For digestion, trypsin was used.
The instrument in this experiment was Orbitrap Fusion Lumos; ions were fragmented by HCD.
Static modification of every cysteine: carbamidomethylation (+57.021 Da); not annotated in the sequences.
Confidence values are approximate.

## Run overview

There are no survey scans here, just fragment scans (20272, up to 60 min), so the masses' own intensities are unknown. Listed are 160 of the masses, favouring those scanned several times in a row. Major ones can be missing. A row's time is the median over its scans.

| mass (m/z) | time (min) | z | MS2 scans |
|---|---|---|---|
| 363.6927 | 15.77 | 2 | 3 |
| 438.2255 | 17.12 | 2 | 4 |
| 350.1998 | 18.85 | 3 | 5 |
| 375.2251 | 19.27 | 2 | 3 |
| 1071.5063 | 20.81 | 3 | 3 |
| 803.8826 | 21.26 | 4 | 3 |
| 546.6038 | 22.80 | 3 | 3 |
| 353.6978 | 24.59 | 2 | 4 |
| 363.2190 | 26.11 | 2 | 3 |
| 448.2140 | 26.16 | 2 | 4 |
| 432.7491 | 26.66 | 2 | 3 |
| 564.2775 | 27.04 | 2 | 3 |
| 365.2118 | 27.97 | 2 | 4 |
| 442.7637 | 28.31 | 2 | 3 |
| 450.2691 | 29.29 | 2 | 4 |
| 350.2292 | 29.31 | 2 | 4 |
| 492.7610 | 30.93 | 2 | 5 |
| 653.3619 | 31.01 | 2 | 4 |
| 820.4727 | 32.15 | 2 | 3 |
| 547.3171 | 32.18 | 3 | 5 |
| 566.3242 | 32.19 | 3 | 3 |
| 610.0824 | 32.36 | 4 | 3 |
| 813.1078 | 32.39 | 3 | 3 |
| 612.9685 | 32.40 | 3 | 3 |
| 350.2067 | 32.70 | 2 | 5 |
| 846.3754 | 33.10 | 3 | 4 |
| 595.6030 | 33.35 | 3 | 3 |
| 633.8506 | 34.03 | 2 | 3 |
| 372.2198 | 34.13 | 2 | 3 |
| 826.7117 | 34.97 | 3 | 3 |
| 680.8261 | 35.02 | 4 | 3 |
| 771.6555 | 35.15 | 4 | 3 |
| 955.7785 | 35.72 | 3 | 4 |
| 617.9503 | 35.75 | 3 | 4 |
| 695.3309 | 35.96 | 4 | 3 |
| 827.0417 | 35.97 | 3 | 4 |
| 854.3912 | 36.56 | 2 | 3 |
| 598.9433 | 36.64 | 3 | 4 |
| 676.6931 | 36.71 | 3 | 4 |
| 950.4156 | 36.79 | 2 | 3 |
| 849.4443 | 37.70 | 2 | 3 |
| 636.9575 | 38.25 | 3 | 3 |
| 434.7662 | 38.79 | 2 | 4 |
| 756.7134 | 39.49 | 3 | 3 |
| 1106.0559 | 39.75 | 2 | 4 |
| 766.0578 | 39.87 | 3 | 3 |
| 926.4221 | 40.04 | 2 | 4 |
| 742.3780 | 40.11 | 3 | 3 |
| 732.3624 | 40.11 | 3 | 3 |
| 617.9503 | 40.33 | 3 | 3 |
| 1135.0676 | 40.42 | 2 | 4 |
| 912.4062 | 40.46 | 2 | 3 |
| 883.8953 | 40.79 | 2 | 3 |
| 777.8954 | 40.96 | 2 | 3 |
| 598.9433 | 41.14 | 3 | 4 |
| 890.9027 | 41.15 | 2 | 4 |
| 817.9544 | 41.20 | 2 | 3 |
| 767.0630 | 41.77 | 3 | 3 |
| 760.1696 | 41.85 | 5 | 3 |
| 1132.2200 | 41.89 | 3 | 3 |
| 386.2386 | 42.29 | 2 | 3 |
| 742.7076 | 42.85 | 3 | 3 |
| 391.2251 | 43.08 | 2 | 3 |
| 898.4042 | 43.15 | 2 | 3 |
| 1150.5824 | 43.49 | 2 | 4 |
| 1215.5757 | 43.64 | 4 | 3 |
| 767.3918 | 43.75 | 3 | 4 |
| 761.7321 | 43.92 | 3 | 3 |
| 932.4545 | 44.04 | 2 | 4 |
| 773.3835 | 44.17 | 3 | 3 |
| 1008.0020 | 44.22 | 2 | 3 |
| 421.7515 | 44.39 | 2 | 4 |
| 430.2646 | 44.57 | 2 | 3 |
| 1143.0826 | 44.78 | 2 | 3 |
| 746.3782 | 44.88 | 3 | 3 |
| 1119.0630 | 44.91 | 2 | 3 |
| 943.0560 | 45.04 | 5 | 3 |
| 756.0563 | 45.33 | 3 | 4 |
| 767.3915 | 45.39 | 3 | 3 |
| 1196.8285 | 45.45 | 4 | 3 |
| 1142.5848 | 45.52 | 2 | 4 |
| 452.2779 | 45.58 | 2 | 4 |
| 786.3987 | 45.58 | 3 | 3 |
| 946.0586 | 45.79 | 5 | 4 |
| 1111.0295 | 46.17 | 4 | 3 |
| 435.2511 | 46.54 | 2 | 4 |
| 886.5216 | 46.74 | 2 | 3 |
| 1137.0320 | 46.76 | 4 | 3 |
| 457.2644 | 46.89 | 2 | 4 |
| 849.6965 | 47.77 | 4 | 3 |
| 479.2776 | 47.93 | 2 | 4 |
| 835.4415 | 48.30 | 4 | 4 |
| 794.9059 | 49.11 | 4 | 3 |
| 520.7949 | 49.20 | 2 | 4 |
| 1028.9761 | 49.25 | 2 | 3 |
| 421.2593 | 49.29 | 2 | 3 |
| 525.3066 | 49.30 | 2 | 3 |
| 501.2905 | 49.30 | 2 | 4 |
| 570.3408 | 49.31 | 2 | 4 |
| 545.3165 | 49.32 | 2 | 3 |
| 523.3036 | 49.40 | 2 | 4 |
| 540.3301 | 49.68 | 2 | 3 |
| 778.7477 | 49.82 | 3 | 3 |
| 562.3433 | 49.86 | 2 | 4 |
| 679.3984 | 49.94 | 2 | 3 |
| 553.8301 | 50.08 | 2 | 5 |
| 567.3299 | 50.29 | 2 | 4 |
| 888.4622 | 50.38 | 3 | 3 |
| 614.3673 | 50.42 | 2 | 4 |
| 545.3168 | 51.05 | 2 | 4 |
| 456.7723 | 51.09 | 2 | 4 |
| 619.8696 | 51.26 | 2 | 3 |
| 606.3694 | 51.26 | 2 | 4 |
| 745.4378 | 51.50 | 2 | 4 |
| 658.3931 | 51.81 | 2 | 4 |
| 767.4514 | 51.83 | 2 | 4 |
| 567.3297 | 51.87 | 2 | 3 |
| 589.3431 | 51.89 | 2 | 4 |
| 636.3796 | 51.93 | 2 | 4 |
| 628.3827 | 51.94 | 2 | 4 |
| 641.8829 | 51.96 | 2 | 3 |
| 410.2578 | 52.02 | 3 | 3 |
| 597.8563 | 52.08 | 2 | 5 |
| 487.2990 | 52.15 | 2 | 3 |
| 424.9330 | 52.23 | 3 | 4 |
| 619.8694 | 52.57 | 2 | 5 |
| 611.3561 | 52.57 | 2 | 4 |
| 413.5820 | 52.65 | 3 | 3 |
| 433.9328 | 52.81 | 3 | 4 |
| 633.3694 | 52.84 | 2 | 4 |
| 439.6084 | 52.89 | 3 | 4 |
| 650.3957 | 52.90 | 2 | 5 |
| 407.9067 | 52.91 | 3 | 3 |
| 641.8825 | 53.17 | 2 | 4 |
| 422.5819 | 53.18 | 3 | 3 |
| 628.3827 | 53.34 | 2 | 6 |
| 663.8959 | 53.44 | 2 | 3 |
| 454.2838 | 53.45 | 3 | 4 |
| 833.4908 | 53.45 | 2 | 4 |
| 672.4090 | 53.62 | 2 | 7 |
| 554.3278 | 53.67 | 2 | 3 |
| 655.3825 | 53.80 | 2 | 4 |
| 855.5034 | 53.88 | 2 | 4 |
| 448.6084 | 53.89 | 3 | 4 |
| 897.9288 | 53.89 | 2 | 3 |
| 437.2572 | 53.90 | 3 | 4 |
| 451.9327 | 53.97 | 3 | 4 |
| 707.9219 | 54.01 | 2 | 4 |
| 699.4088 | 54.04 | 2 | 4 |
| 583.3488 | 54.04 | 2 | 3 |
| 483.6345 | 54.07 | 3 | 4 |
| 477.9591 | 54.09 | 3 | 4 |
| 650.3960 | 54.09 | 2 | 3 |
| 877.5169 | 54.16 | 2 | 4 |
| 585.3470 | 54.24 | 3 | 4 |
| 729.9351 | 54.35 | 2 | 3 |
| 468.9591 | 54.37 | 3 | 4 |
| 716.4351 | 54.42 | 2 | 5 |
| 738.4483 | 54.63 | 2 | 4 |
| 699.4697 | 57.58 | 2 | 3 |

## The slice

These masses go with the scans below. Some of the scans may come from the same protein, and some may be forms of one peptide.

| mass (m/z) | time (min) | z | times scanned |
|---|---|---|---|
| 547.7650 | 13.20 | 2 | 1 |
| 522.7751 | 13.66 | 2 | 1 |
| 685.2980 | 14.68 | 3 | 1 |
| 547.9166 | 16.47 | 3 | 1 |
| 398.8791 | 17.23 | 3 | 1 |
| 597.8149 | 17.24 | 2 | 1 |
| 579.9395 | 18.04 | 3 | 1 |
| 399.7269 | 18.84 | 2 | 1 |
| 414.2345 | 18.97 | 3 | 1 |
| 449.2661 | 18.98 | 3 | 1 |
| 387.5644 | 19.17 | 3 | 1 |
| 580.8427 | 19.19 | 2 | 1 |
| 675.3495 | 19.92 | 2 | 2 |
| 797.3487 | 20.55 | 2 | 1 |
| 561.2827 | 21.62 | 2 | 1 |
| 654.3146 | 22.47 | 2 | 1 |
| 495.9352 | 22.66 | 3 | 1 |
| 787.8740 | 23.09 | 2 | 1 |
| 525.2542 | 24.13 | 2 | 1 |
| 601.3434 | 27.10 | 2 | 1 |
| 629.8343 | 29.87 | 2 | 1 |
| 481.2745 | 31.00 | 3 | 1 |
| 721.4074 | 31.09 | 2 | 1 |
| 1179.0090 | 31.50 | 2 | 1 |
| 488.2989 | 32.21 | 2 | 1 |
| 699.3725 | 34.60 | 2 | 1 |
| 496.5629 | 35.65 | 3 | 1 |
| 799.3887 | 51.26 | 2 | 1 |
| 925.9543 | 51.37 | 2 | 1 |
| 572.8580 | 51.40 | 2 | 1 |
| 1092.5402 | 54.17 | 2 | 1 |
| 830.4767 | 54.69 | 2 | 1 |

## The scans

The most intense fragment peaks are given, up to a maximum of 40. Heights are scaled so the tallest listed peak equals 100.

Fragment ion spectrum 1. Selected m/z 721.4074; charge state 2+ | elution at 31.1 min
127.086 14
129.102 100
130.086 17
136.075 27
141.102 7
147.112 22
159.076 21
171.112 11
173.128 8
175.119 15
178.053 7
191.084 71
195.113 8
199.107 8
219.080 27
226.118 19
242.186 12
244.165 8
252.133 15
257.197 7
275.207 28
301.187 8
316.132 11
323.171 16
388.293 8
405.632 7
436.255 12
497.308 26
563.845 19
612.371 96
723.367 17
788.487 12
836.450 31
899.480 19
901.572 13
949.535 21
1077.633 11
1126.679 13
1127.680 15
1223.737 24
Assignments: 129.102: y1-H2O, 612.371: y11 2+, 191.084: a2, 275.207: y2, 219.080: b2, 1223.737: y11, 147.112: y1, 159.076: internal-SA, 226.118: internal-PQ, 563.845: y10 2+, 130.086: y1-NH3, 323.171: internal-PPQ, 1127.680: y10 M+1, 252.133: b3-CH4SO, 1126.679: y10, 901.572: y8, 436.255: internal-PPQI, 788.487: y7, 242.186: internal-LK, 316.132: b3, 195.113: internal-PP, 388.293: y3, 257.197: y2-H2O
ID: M[Oxidation]APPQISAEILKK (confidence 99%)

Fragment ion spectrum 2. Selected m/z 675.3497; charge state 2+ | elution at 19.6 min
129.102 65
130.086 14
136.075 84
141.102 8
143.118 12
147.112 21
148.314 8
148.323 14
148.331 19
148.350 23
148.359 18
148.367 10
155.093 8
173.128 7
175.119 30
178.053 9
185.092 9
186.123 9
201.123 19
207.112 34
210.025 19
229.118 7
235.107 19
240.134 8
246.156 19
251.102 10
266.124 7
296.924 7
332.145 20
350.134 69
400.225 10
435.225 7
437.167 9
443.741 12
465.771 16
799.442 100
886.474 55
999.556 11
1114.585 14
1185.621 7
Assignments: 799.442: y7, 136.075: imm Y, 350.134: b3, 886.474: y8, 207.112: a2, 175.119: y1, 235.107: b2, 201.123: internal-LS, 1114.585: y10, 443.741: y8 2+, 999.556: y9, 400.225: y7 2+, 185.092: internal-SP, 435.225: y8-NH3 2+, 229.118: internal-DL, 1185.621: y11, 173.128: internal-LS-CO
ID: YADLSPAQKAER with an M+1 precursor (confidence 99%)

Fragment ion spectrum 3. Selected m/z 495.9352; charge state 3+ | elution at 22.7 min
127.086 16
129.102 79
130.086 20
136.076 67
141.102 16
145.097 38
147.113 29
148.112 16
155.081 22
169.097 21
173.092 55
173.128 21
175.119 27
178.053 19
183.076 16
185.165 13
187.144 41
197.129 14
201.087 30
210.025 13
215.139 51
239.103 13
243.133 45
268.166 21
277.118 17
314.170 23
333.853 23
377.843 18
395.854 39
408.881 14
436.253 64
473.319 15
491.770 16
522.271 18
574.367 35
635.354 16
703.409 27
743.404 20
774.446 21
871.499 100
Assignments: 871.499: y8, 129.102: y1-H2O, 436.253: y8 2+, 173.092: b2, 145.097: a2, 574.367: y5, 147.113: y1, 703.409: y6, 314.170: internal-LEA, 155.081: b2-H2O, 268.166: b3-H2O, 774.446: y7, 130.086: y1-NH3, 743.404: p 2+, 491.770: y9-H2O 2+, 473.319: y4
ID: ATLEAEPAETGLRK (confidence 99%)

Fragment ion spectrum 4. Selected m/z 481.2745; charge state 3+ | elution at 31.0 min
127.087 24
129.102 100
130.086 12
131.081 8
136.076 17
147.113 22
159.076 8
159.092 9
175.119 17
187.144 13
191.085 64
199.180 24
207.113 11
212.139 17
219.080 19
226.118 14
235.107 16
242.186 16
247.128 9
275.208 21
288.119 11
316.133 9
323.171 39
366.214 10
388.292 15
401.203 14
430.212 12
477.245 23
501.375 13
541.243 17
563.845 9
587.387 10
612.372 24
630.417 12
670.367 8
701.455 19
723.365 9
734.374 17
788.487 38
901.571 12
The same neutral mass as scan 1, at another charge and at about the same time. The peaks in common include scan 1's b3, y1, y2, y3, y7, y8, y10 2+ and y11 2+.
Assignments: 129.102: y1-H2O, 191.085: a2, 323.171: internal-PPQ, 788.487: y7, 612.372: y11 2+, 477.245: b5-CH4SO, 147.113: y1, 275.208: y2, 701.455: y6, 219.080: b2, 541.243: b5, 242.186: internal-LK, 388.292: y3, 226.118: internal-PQ, 401.203: internal-ISAE, 501.375: y4, 130.086: y1-NH3, 630.417: y5, 901.571: y8, 288.119: internal-SAE, 316.133: b3, 563.845: y10 2+, 159.076: internal-SA, 131.081: internal-SA-CO
ID: M[Oxidation]APPQISAEILKK (confidence 99%)

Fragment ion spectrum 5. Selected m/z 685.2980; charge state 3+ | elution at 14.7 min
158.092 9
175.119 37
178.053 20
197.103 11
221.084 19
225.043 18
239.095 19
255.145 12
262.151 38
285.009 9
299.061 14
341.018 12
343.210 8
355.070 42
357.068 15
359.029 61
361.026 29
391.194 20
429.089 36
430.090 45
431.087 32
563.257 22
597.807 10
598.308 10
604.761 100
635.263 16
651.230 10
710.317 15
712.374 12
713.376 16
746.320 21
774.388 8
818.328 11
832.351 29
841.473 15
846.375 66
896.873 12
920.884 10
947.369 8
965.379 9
Assignments: 604.761: y10 2+, 846.375: b8, 262.151: y2, 175.119: y1, 832.351: b15 2+, 563.257: b5, 746.320: y13 2+, 391.194: y3, 635.263: y5, 710.317: b13 2+, 896.873: b16 2+, 197.103: b2-NH3, 920.884: y16 2+, 158.092: y1-NH3, 965.379: y8, 947.369: y8-H2O
ID: GRGYEPADSRQSDEDESR (confidence 90%)

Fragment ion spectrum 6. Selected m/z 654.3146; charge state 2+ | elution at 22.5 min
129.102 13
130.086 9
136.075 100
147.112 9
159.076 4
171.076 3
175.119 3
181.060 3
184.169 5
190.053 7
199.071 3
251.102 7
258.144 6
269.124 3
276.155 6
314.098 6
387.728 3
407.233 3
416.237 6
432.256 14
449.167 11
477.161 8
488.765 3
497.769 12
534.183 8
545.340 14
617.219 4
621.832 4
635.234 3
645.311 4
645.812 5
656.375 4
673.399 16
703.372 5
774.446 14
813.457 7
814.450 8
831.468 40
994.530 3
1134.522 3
Assignments: 136.075: imm Y, 831.468: y7, 673.399: y5, 545.340: y4, 432.256: y3, 774.446: y6, 129.102: y1-H2O, 497.769: y8 2+, 449.167: a4, 147.112: y1, 130.086: y1-NH3, 534.183: b5, 477.161: b4, 813.457: y7-H2O, 314.098: b3, 416.237: y7 2+, 276.155: y2, 258.144: y2-H2O, 645.812: p-H2O 2+ M+1, 656.375: y5-NH3, 645.311: p-H2O 2+, 617.219: b6-H2O, 159.076: internal-GT, 488.765: y8-H2O 2+, 635.234: b6, 199.071: b2, 994.530: y8, 171.076: a2, 387.728: y6 2+, 181.060: b2-H2O, 407.233: y7-H2O 2+
ID: [Gln->pyro-Glu]-QSDYGTQLREK (confidence 99%)

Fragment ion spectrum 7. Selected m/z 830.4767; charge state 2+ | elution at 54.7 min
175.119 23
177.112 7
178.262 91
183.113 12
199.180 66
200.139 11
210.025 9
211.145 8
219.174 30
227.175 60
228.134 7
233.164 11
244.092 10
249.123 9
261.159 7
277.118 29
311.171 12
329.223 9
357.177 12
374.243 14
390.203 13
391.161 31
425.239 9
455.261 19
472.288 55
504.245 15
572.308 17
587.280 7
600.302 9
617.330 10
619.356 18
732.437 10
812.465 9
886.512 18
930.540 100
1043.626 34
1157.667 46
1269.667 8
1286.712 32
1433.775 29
Assignments: 930.540: y8, 199.180: a2, 227.175: b2, 472.288: y4, 1157.667: y10, 1043.626: y9, 1286.712: y11, 391.161: internal-FEN, 277.118: internal-FE, 1433.775: y12, 175.119: y1, 455.261: y4-NH3, 619.356: y5, 504.245: internal-LFEN, 374.243: b3, 390.203: internal-LFE, 357.177: internal-ENL, 200.139: internal-NL-CO, 233.164: internal-LF-CO, 732.437: y6, 244.092: internal-EN, 617.330: b5, 249.123: internal-FE-CO, 600.302: b5-NH3, 812.465: y7-NH3, 211.145: internal-PL, 228.134: internal-NL, 261.159: internal-LF
ID: ILFENLTPLFPTVR (confidence 99%)

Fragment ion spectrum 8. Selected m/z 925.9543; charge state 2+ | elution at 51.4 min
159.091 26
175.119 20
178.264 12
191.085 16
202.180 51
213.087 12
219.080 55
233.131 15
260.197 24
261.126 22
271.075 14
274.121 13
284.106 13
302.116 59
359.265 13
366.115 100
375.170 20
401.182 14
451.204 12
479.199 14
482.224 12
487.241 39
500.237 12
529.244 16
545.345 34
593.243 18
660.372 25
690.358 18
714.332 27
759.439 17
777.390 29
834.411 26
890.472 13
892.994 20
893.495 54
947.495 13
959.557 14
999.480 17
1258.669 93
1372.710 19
Assignments: 366.115: b3, 1258.669: y11, 302.116: b3-CH4SO, 219.080: b2, 545.345: y4, 159.091: imm W, 660.372: y5, 260.197: y2, 261.126: internal-M[Oxidation]L, 375.170: internal-M[Oxidation]LN, 1372.710: y12, 593.243: b5, 759.439: y6, 529.244: b5-CH4SO, 191.085: a2, 233.131: internal-M[Oxidation]L-CO, 959.557: y8, 401.182: internal-VDW, 479.199: b4, 359.265: y3, 500.237: internal-PSDSI, 451.204: a4
ID: M[Oxidation]AM[Oxidation]LNPSDSIVDWVLK (confidence 99%)

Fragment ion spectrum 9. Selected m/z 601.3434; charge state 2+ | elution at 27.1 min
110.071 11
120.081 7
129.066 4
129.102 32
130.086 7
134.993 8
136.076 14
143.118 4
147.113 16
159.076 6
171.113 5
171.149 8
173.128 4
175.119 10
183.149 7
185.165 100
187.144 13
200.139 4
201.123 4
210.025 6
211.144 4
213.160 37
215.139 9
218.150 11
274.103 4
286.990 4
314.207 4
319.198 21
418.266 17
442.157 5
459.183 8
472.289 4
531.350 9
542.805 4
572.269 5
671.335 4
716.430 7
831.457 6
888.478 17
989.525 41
Assignments: 185.165: a2, 989.525: y10, 213.160: b2, 129.102: y1-H2O, 319.198: y3, 418.266: y4, 888.478: y9, 147.113: y1, 187.144: internal-LT-CO, 218.150: y2, 531.350: y5, 215.139: internal-LT, 130.086: y1-NH3, 716.430: y7, 831.457: y8, 159.076: internal-TG, 314.207: b3, 671.335: b7, 201.123: y2-NH3, 274.103: internal-TGD, 200.139: y2-H2O, 542.805: y11-H2O 2+
ID: VLTGDNAIVTAK (confidence 99%)

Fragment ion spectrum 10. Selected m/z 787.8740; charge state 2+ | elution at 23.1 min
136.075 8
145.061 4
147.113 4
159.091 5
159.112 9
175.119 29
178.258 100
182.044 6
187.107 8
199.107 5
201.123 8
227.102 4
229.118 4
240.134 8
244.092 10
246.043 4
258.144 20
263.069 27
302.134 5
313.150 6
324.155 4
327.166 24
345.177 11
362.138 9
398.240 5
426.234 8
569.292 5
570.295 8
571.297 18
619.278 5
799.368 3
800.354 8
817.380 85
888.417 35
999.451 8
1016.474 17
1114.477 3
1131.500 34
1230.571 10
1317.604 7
Assignments: 817.380: y7, 888.417: y8, 1131.500: y10, 175.119: y1, 327.166: b4-H2O, 258.144: b3, 1016.474: y9, 345.177: b4, 244.092: internal-DQ, 1230.571: y11, 159.112: internal-SV-CO, 999.451: y9-NH3, 240.134: b3-H2O, 426.234: b5-H2O, 201.123: internal-LS, 187.107: internal-SV, 800.354: y7-NH3, 1317.604: y12, 313.150: internal-PTN, 302.134: internal-SVD, 199.107: internal-PT, 619.278: y5, 145.061: b2, 799.368: y7-H2O, 1114.477: y10-NH3
ID: SGLSVDQAPTNNTDR (confidence 99%)

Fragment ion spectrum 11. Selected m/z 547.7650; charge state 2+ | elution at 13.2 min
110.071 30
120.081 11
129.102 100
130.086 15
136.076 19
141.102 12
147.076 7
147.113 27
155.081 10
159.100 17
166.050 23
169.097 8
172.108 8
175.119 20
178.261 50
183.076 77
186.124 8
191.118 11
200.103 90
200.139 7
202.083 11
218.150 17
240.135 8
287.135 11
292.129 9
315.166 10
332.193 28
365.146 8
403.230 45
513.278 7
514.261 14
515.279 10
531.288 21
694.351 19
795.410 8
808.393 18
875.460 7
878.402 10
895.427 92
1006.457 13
Assignments: 129.102: y1-H2O, 895.427: y8, 200.103: b2, 183.076: b2-NH3, 403.230: y4, 332.193: y3, 147.113: y1, 531.288: y5, 136.076: imm Y, 694.351: y6, 808.393: y7, 218.150: y2, 130.086: y1-NH3, 514.261: y5-NH3, 1006.457: y9-NH3, 287.135: b3, 202.083: internal-SN, 315.166: y3-NH3, 878.402: y8-NH3, 292.129: internal-YQ, 365.146: internal-SNY, 172.108: a2, 200.139: y2-H2O
ID: AQSNYQANAK (confidence 99%)

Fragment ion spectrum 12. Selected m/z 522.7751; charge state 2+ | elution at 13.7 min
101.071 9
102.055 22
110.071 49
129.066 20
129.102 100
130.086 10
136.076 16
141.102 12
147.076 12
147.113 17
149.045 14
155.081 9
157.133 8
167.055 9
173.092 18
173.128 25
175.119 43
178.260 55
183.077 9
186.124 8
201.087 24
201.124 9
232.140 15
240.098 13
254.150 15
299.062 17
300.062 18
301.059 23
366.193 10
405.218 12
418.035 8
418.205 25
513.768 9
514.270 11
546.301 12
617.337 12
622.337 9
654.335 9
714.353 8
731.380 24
Assignments: 175.119: y1, 418.205: y4, 731.380: y7, 201.087: b2, 102.055: a1, 173.092: a2, 232.140: y2, 617.337: y6, 546.301: y5, 514.270: p-H2O 2+ M+1, 366.193: y7 2+, 513.768: p-H2O 2+, 183.077: b2-H2O, 714.353: y7-NH3
ID: EAINAKGEGR (confidence 99%)

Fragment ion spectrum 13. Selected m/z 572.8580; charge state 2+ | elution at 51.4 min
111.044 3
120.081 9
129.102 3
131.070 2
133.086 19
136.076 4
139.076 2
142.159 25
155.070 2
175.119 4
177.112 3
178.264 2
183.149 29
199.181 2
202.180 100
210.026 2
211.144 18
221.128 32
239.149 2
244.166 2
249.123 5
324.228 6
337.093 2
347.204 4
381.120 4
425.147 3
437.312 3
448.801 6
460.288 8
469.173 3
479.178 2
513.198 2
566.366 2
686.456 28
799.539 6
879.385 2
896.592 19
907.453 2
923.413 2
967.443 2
Assignments: 221.128: a2, 686.456: y6, 896.592: y8, 120.081: imm F, 460.288: y4, 324.228: internal-PIL, 448.801: y8 2+, 799.539: y7, 249.123: b2, 175.119: y1, 347.204: y3, 437.312: internal-PILI
ID: TFPILILTAR (confidence 99%)

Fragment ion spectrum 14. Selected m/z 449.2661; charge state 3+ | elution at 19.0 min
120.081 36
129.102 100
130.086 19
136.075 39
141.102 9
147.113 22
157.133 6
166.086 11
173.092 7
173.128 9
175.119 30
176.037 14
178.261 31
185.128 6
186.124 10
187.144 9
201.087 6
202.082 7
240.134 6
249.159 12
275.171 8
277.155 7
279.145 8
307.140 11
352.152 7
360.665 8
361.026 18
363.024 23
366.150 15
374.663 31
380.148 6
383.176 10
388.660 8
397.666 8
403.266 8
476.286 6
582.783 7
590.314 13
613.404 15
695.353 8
Assignments: 129.102: y1-H2O, 136.075: imm Y, 147.113: y1, 130.086: y1-NH3, 613.404: y6, 275.171: y3, 403.266: y4, 476.286: b4
ID: KYLAEQPLKGAK (confidence 90%)

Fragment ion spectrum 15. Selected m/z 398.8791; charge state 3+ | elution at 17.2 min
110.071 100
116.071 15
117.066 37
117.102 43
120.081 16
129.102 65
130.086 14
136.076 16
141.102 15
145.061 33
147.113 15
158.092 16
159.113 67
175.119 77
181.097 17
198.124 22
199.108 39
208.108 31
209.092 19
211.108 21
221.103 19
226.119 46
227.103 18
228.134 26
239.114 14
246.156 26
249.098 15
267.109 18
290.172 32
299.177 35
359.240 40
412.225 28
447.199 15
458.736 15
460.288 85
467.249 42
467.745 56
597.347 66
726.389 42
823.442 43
Assignments: 110.071: imm H, 460.288: y4, 175.119: y1, 597.347: y5, 467.745: y8-NH3 2+, 226.119: b3-H2O, 823.442: y7, 467.249: y8-H2O 2+, 726.389: y6, 359.240: y3, 199.108: internal-PE-CO, 117.066: a2, 299.177: y5 2+, 145.061: b2, 290.172: y5-H2O 2+, 412.225: y7 2+, 228.134: internal-VQ, 246.156: y2, 209.092: internal-PE-H2O, 221.103: internal-HT-H2O, 227.103: internal-PE, 267.109: internal-EH, 158.092: y1-NH3, 249.098: internal-EH-H2O, 239.114: internal-HT
ID: GSVQPEHTLAR (confidence 99%)

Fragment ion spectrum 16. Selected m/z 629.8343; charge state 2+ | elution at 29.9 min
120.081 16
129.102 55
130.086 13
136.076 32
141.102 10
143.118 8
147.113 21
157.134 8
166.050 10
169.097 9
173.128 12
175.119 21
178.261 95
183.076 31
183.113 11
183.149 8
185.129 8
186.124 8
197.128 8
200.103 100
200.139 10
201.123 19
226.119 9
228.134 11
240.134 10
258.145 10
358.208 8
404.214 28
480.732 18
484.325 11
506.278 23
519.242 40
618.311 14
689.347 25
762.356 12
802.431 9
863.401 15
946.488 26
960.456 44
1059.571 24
Assignments: 200.103: b2, 129.102: y1-H2O, 519.242: y5, 183.076: b2-NH3, 404.214: y4, 946.488: y10, 689.347: y7, 1059.571: y11, 147.113: y1, 201.123: internal-SL, 618.311: y6, 130.086: y1-NH3, 173.128: internal-SL-CO, 183.113: internal-SL-H2O, 258.145: y2-H2O, 802.431: y8, 157.134: internal-LA-CO, 185.129: internal-LA
ID: AQLGSLAVN[Deamidated]GAEK (confidence 99%)

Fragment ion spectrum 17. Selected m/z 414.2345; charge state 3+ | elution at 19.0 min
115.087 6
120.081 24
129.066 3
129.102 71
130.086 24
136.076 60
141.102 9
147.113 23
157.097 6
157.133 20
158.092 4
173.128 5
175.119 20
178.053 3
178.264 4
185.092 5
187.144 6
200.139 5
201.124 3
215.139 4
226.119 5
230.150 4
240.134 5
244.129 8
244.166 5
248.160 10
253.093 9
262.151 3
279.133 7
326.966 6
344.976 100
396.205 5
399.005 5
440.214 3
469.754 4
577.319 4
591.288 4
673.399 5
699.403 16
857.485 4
Assignments: 129.102: y1-H2O, 130.086: y1-NH3, 147.113: y1, 157.133: a2, 248.160: y2, 230.150: y2-H2O, 577.319: y5
ID: ALHDKVDTLTK (confidence 90%)

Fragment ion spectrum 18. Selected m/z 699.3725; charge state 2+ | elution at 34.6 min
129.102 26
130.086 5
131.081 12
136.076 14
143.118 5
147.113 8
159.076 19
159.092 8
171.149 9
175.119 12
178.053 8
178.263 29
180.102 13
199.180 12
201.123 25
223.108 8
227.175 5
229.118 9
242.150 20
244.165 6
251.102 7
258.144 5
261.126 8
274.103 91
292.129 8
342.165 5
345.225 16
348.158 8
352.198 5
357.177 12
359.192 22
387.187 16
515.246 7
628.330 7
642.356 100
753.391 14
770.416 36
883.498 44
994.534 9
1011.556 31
Assignments: 642.356: y6, 274.103: b3, 883.498: y8, 770.416: y7, 1011.556: y9, 201.123: internal-DI-CO, 359.192: a4, 242.150: internal-IQ, 159.076: b2, 387.187: b4, 345.225: y3, 753.391: y7-NH3, 175.119: y1, 131.081: a2, 357.177: internal-DIQ, 994.534: y9-NH3, 229.118: internal-DI, 515.246: b5, 628.330: b6
ID: SADIQLQPAELGR (confidence 99%)

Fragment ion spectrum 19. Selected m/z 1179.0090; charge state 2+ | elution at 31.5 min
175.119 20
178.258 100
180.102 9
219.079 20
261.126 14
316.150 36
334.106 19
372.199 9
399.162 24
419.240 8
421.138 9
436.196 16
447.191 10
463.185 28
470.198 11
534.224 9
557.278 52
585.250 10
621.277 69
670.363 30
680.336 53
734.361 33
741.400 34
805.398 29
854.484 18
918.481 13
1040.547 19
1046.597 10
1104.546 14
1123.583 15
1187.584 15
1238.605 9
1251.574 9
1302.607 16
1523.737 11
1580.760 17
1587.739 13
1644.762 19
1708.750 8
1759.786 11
Assignments: 621.277: y5, 557.278: y5-CH4SO, 316.150: b3, 741.400: y7-CH4SO, 734.361: y6, 670.363: y6-CH4SO, 805.398: y7, 463.185: internal-M[Dioxidation]GEL, 175.119: y1, 1040.547: y10-CH4SO, 854.484: y8-CH4SO, 436.196: y3, 1104.546: y10, 918.481: y8, 447.191: b4, 372.199: y3-CH4SO
ID: SDIMADGPSTDM[Dioxidation]GELALGQNM[Oxidation]R (confidence 40%)

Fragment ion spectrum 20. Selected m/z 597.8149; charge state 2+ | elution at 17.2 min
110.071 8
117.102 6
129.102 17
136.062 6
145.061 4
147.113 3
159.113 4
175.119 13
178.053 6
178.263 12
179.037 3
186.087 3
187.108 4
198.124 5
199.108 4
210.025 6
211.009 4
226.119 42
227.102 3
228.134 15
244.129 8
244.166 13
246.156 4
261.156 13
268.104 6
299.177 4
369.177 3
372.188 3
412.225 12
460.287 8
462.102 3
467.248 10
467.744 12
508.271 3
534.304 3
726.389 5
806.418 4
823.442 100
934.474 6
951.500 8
The same neutral mass as scan 15, at another charge and at about the same time. The peaks in common include that scan's b2, y1, y2, y4, y5 2+, y6, y7 and y7 2+.
Assignments: 823.442: y7, 226.119: b3-H2O, 228.134: internal-VQ, 175.119: y1, 467.744: y8-NH3 2+, 412.225: y7 2+, 467.248: y8-H2O 2+, 460.287: y4, 244.129: b3, 951.500: y8, 110.071: imm H, 934.474: y8-NH3, 726.389: y6, 159.113: internal-SV-CO, 145.061: b2, 806.418: y7-NH3, 246.156: y2, 199.108: internal-PE-CO, 299.177: y5 2+, 187.108: internal-SV, 372.188: b4, 227.102: internal-PE
ID: GSVQPEHTLAR (confidence 99%)

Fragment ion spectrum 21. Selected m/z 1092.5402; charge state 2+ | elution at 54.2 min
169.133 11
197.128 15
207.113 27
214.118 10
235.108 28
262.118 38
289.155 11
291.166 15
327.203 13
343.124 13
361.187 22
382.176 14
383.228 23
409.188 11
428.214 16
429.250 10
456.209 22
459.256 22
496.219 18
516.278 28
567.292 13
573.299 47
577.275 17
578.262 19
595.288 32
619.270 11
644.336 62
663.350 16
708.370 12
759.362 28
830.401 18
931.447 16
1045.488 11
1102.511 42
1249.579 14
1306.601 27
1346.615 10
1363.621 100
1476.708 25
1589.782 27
Assignments: 1363.621: y16, 644.336: y8, 573.299: y7, 1102.511: y13, 262.118: internal-FN, 595.288: b5, 759.362: y9, 235.108: b2, 516.278: y6, 1306.601: y15, 207.113: a2, 1589.782: y18, 1476.708: y17, 361.187: internal-FNV, 459.256: y5, 578.262: b5-NH3, 496.219: b4, 830.401: y10, 577.275: b5-H2O, 931.447: y11, 291.166: y3, 1249.579: y14, 382.176: b3, 327.203: internal-NVL, 567.292: a5, 708.370: b6, 409.188: internal-FFN, 1045.488: y12, 214.118: internal-NV
ID: SFFNVLLGGFGNTADAGGPAGSK (confidence 99%)

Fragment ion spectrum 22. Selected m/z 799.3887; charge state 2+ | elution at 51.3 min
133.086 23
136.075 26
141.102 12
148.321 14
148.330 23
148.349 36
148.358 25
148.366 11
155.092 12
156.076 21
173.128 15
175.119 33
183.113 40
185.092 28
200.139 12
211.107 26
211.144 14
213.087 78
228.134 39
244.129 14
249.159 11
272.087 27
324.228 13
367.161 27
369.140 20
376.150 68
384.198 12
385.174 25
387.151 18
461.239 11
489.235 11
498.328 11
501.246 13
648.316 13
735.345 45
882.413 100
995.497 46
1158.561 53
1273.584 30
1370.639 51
Assignments: 882.413: y6, 213.087: internal-PD, 376.150: internal-PDY, 1158.561: y8, 1370.639: y10, 995.497: y7, 735.345: y5, 228.134: b2, 175.119: y1, 1273.584: y9, 185.092: internal-PD-CO, 211.107: b2-NH3, 136.075: imm Y, 501.246: y3, 648.316: y4, 200.139: a2, 489.235: internal-PDYL
ID: LNPDYLFSFYYR (confidence 99%)

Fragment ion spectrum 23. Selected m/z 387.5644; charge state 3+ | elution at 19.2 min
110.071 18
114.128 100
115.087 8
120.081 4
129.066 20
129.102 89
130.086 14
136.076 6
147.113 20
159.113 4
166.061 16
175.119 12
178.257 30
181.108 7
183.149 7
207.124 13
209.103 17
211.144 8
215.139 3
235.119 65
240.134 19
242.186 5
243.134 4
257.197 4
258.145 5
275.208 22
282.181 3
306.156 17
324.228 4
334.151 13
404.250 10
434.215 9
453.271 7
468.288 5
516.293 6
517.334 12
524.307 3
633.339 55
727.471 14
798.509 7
Assignments: 129.102: y1-H2O, 275.208: y2, 129.066: b2, 147.113: y1, 110.071: imm H, 306.156: internal-APH, 727.471: y6, 130.086: y1-NH3, 517.334: y4, 404.250: y3, 434.215: b5, 798.509: y7, 453.271: internal-PLLE, 516.293: internal-PHAPL, 468.288: y8 2+, 324.228: internal-PLL, 257.197: y2-H2O, 282.181: internal-APL
ID: GAPHAPLLEKK (confidence 99%)

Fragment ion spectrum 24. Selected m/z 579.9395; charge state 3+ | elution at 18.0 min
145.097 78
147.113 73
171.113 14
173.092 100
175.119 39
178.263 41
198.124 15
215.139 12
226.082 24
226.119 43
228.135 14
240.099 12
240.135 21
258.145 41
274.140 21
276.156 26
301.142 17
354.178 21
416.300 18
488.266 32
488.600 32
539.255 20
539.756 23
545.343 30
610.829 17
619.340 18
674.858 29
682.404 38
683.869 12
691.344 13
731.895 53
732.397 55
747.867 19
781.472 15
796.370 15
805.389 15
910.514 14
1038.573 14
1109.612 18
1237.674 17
Assignments: 147.113: y1, 258.145: y2-H2O, 276.156: y2, 226.082: b2-H2O, 747.867: y12 2+, 796.370: y13-NH3 2+
ID: [Acetyl]-SNNDQKRDEGYIEK (confidence 60%)

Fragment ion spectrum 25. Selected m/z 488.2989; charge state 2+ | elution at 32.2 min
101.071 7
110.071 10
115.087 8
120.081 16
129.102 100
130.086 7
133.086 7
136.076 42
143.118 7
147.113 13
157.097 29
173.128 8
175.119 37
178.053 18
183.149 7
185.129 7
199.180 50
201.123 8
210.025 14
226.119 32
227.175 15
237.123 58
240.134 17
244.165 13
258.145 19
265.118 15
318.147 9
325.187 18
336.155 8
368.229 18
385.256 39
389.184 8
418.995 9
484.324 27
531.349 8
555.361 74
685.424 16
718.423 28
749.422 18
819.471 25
Assignments: 129.102: y1-H2O, 199.180: a2, 749.422: y7, 685.424: y7-CH4SO, 227.175: b2, 147.113: y1, 531.349: y5, 130.086: y1-NH3
ID: ILAM[Oxidation]VALTK (confidence 90%)
Probably co-isolated: GVTYAVPLR (2+), giving 157.097: b2, 175.119: y1, 258.145: b3, 385.256: y3, 484.324: y4, 555.361: y5, 718.423: y6, 819.471: y7

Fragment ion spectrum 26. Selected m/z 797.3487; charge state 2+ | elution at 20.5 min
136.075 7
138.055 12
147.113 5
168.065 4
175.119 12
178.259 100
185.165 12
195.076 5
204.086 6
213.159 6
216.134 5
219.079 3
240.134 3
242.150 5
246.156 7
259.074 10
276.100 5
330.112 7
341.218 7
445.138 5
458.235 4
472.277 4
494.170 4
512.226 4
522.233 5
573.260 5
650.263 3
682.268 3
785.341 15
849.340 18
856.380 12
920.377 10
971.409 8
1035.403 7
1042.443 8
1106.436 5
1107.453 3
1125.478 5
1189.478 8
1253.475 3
Assignments: 849.340: y7, 785.341: y7-CH4SO, 856.380: y8-CH4SO, 185.165: a2, 175.119: y1, 920.377: y8, 971.409: y9-CH4SO, 1189.478: y11-CH4SO, 1042.443: y10-CH4SO, 341.218: b3, 1035.403: y9, 246.156: y2, 213.159: b2, 573.260: y5-CH4SO, 1106.436: y10, 522.233: y4, 458.235: y4-CH4SO, 682.268: y12-H2O 2+, 1253.475: y11
ID: VLQM[Oxidation]ADAPDDM[Oxidation]EAR (confidence 99%)

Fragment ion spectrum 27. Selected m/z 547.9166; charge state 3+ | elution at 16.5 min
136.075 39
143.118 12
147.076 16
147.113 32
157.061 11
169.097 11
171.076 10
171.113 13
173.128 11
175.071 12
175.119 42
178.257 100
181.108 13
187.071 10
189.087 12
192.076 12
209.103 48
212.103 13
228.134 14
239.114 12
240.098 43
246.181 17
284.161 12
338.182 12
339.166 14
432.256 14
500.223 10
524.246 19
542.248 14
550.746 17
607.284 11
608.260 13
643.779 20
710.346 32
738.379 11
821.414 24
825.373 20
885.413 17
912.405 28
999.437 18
Assignments: 240.098: b2-NH3, 136.075: imm Y, 710.346: y5, 147.113: y1, 912.405: y7, 825.373: y6, 643.779: y11 2+, 524.246: b5-H2O, 999.437: y8, 550.746: y9 2+, 147.076: internal-SS-CO, 432.256: y3, 339.166: b3-NH3, 228.134: internal-QV, 608.260: y10 2+, 171.113: internal-VA, 189.087: internal-TS, 175.071: internal-SS, 143.118: internal-VA-CO, 239.114: b2-H2O, 338.182: b3-H2O, 157.061: internal-SS-H2O, 500.223: y8 2+, 171.076: internal-TS-H2O, 187.071: internal-AD
ID: QQVADTSSDYDREK (confidence 99%)

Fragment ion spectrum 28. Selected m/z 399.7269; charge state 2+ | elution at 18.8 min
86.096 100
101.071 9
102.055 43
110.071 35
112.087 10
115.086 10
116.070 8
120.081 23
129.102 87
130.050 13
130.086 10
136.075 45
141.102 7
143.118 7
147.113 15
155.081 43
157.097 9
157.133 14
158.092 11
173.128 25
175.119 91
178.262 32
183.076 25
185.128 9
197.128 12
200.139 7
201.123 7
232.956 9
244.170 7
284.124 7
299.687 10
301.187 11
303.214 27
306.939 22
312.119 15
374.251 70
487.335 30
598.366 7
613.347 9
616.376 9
Assignments: 86.096: imm L/I, 175.119: y1, 374.251: y3, 102.055: imm E, 155.081: a2, 487.335: y4, 303.214: y2, 183.076: b2, 312.119: b3, 157.133: internal-LA-CO, 158.092: y1-NH3, 112.087: imm R-NH3, 299.687: y5-H2O 2+, 101.071: imm Q, 616.376: y5, 185.128: internal-LA, 244.170: y4 2+, 200.139: internal-AK, 598.366: y5-H2O, 284.124: a3
ID: [Gln->pyro-Glu]-QAELAKR (confidence 99%)

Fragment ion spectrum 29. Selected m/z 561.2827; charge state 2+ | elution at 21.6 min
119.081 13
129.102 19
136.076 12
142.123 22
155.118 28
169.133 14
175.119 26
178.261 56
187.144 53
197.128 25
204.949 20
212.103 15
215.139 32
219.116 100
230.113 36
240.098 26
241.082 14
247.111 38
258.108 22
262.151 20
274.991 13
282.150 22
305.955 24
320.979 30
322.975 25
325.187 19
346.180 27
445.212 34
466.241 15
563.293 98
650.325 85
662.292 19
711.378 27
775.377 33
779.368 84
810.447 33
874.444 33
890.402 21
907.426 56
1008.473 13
Assignments: 563.293: y5, 650.325: y6, 779.368: y7, 907.426: y8, 187.144: a2, 230.113: internal-TQ, 445.212: y8-H2O 2+, 215.139: b2, 240.098: internal-QE-H2O, 175.119: y1, 197.128: b2-H2O, 258.108: internal-QE, 282.150: y5 2+, 890.402: y8-NH3, 262.151: y2, 325.187: b3-H2O, 212.103: internal-TQ-H2O, 466.241: y4, 1008.473: y9
ID: LTQESPGFSR (confidence 99%)
Probably co-isolated: M[Oxidation]VVIEM[Oxidation]NPR (2+), giving 247.111: b2, 346.180: b3, 662.292: y5, 775.377: y6, 874.444: y7

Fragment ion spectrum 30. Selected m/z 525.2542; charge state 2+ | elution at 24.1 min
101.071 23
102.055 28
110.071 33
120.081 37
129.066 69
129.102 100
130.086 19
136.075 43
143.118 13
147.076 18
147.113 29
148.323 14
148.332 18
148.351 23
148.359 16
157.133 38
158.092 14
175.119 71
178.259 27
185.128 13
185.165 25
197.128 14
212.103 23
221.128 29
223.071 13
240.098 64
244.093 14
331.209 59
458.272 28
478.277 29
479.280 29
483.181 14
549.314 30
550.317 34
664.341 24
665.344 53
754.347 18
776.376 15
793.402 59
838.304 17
Assignments: 175.119: y1, 240.098: b2-H2O, 331.209: y3, 120.081: imm F, 549.314: y5, 478.277: y4, 102.055: a1, 664.341: y6, 101.071: imm Q, 483.181: b4-H2O, 158.092: y1-NH3
ID: EQQDAFGVR (confidence 99%)

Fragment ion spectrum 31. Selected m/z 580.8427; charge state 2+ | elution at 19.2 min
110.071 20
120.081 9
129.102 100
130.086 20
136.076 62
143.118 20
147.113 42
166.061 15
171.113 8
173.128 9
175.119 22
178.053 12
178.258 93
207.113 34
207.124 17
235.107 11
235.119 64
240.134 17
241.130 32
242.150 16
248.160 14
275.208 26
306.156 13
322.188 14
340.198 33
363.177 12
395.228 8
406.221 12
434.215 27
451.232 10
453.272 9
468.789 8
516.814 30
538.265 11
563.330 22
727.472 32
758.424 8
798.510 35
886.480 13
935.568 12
Same neutral mass as scan 23, at another charge and at about the same time. The peaks in common include scan 23's b5, y1, y2, y6 and y7.
Assignments: 129.102: y1-H2O, 147.113: y1, 798.510: y7, 727.472: y6, 516.814: y9 2+, 434.215: b5, 275.208: y2, 110.071: imm H, 130.086: y1-NH3, 306.156: internal-APH, 886.480: b9, 406.221: a5, 935.568: y8, 363.177: b4, 453.272: internal-PLLE
ID: GAPHAPLLEKK (confidence 99%)

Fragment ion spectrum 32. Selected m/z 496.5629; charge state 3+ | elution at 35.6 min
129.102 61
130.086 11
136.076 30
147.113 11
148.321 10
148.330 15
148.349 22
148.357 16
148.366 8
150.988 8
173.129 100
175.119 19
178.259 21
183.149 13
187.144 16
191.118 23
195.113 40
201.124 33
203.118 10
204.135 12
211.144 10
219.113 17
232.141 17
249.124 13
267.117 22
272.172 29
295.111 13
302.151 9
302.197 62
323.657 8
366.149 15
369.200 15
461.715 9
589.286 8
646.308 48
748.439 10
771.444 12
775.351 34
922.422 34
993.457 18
Assignments: 173.129: a2, 646.308: y6, 775.351: y7, 922.422: y8, 201.124: b2, 136.076: imm Y, 191.118: internal-FA-CO, 267.117: internal-M[Oxidation]F-CO, 175.119: y1, 993.457: y9, 232.141: y2, 219.113: internal-FA, 366.149: internal-M[Oxidation]FA, 369.200: y3, 295.111: internal-M[Oxidation]F, 461.715: y8 2+, 323.657: y6 2+, 589.286: y5
ID: SLM[Oxidation]FAFEGGYHGR (confidence 99%)

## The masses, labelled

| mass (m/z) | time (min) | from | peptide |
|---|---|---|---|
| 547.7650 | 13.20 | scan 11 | AQSNYQANAK |
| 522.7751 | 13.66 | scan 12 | EAINAKGEGR |
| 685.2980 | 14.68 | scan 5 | GRGYEPADSRQSDEDESR |
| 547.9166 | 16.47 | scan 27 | QQVADTSSDYDREK |
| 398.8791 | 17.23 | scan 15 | GSVQPEHTLAR |
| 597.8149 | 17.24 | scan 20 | GSVQPEHTLAR |
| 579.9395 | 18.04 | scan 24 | [Acetyl]-SNNDQKRDEGYIEK (uncertain) |
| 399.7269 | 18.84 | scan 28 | [Gln->pyro-Glu]-QAELAKR |
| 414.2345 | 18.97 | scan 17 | ALHDKVDTLTK |
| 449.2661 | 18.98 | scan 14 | KYLAEQPLKGAK |
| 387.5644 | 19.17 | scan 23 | GAPHAPLLEKK |
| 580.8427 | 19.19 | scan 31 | GAPHAPLLEKK |
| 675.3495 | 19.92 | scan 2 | YADLSPAQKAER with an M+1 precursor |
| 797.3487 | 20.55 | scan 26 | VLQM[Oxidation]ADAPDDM[Oxidation]EAR |
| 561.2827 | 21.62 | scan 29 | LTQESPGFSR |
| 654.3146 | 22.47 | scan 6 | [Gln->pyro-Glu]-QSDYGTQLREK |
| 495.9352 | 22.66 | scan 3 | ATLEAEPAETGLRK |
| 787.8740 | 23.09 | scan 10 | SGLSVDQAPTNNTDR |
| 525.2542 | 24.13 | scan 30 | EQQDAFGVR |
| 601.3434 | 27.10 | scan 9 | VLTGDNAIVTAK |
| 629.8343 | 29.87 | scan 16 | AQLGSLAVN[Deamidated]GAEK |
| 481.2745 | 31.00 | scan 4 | M[Oxidation]APPQISAEILKK |
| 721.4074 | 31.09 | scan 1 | M[Oxidation]APPQISAEILKK |
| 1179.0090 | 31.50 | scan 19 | SDIMADGPSTDM[Dioxidation]GELALGQNM[Oxidation]R (only a guess) |
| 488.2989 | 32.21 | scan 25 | ILAM[Oxidation]VALTK |
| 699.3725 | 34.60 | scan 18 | SADIQLQPAELGR |
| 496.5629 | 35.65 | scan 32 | SLM[Oxidation]FAFEGGYHGR |
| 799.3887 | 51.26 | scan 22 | LNPDYLFSFYYR |
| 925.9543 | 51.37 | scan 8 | M[Oxidation]AM[Oxidation]LNPSDSIVDWVLK |
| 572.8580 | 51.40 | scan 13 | TFPILILTAR |
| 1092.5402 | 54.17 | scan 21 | SFFNVLLGGFGNTADAGGPAGSK |
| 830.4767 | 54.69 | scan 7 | ILFENLTPLFPTVR |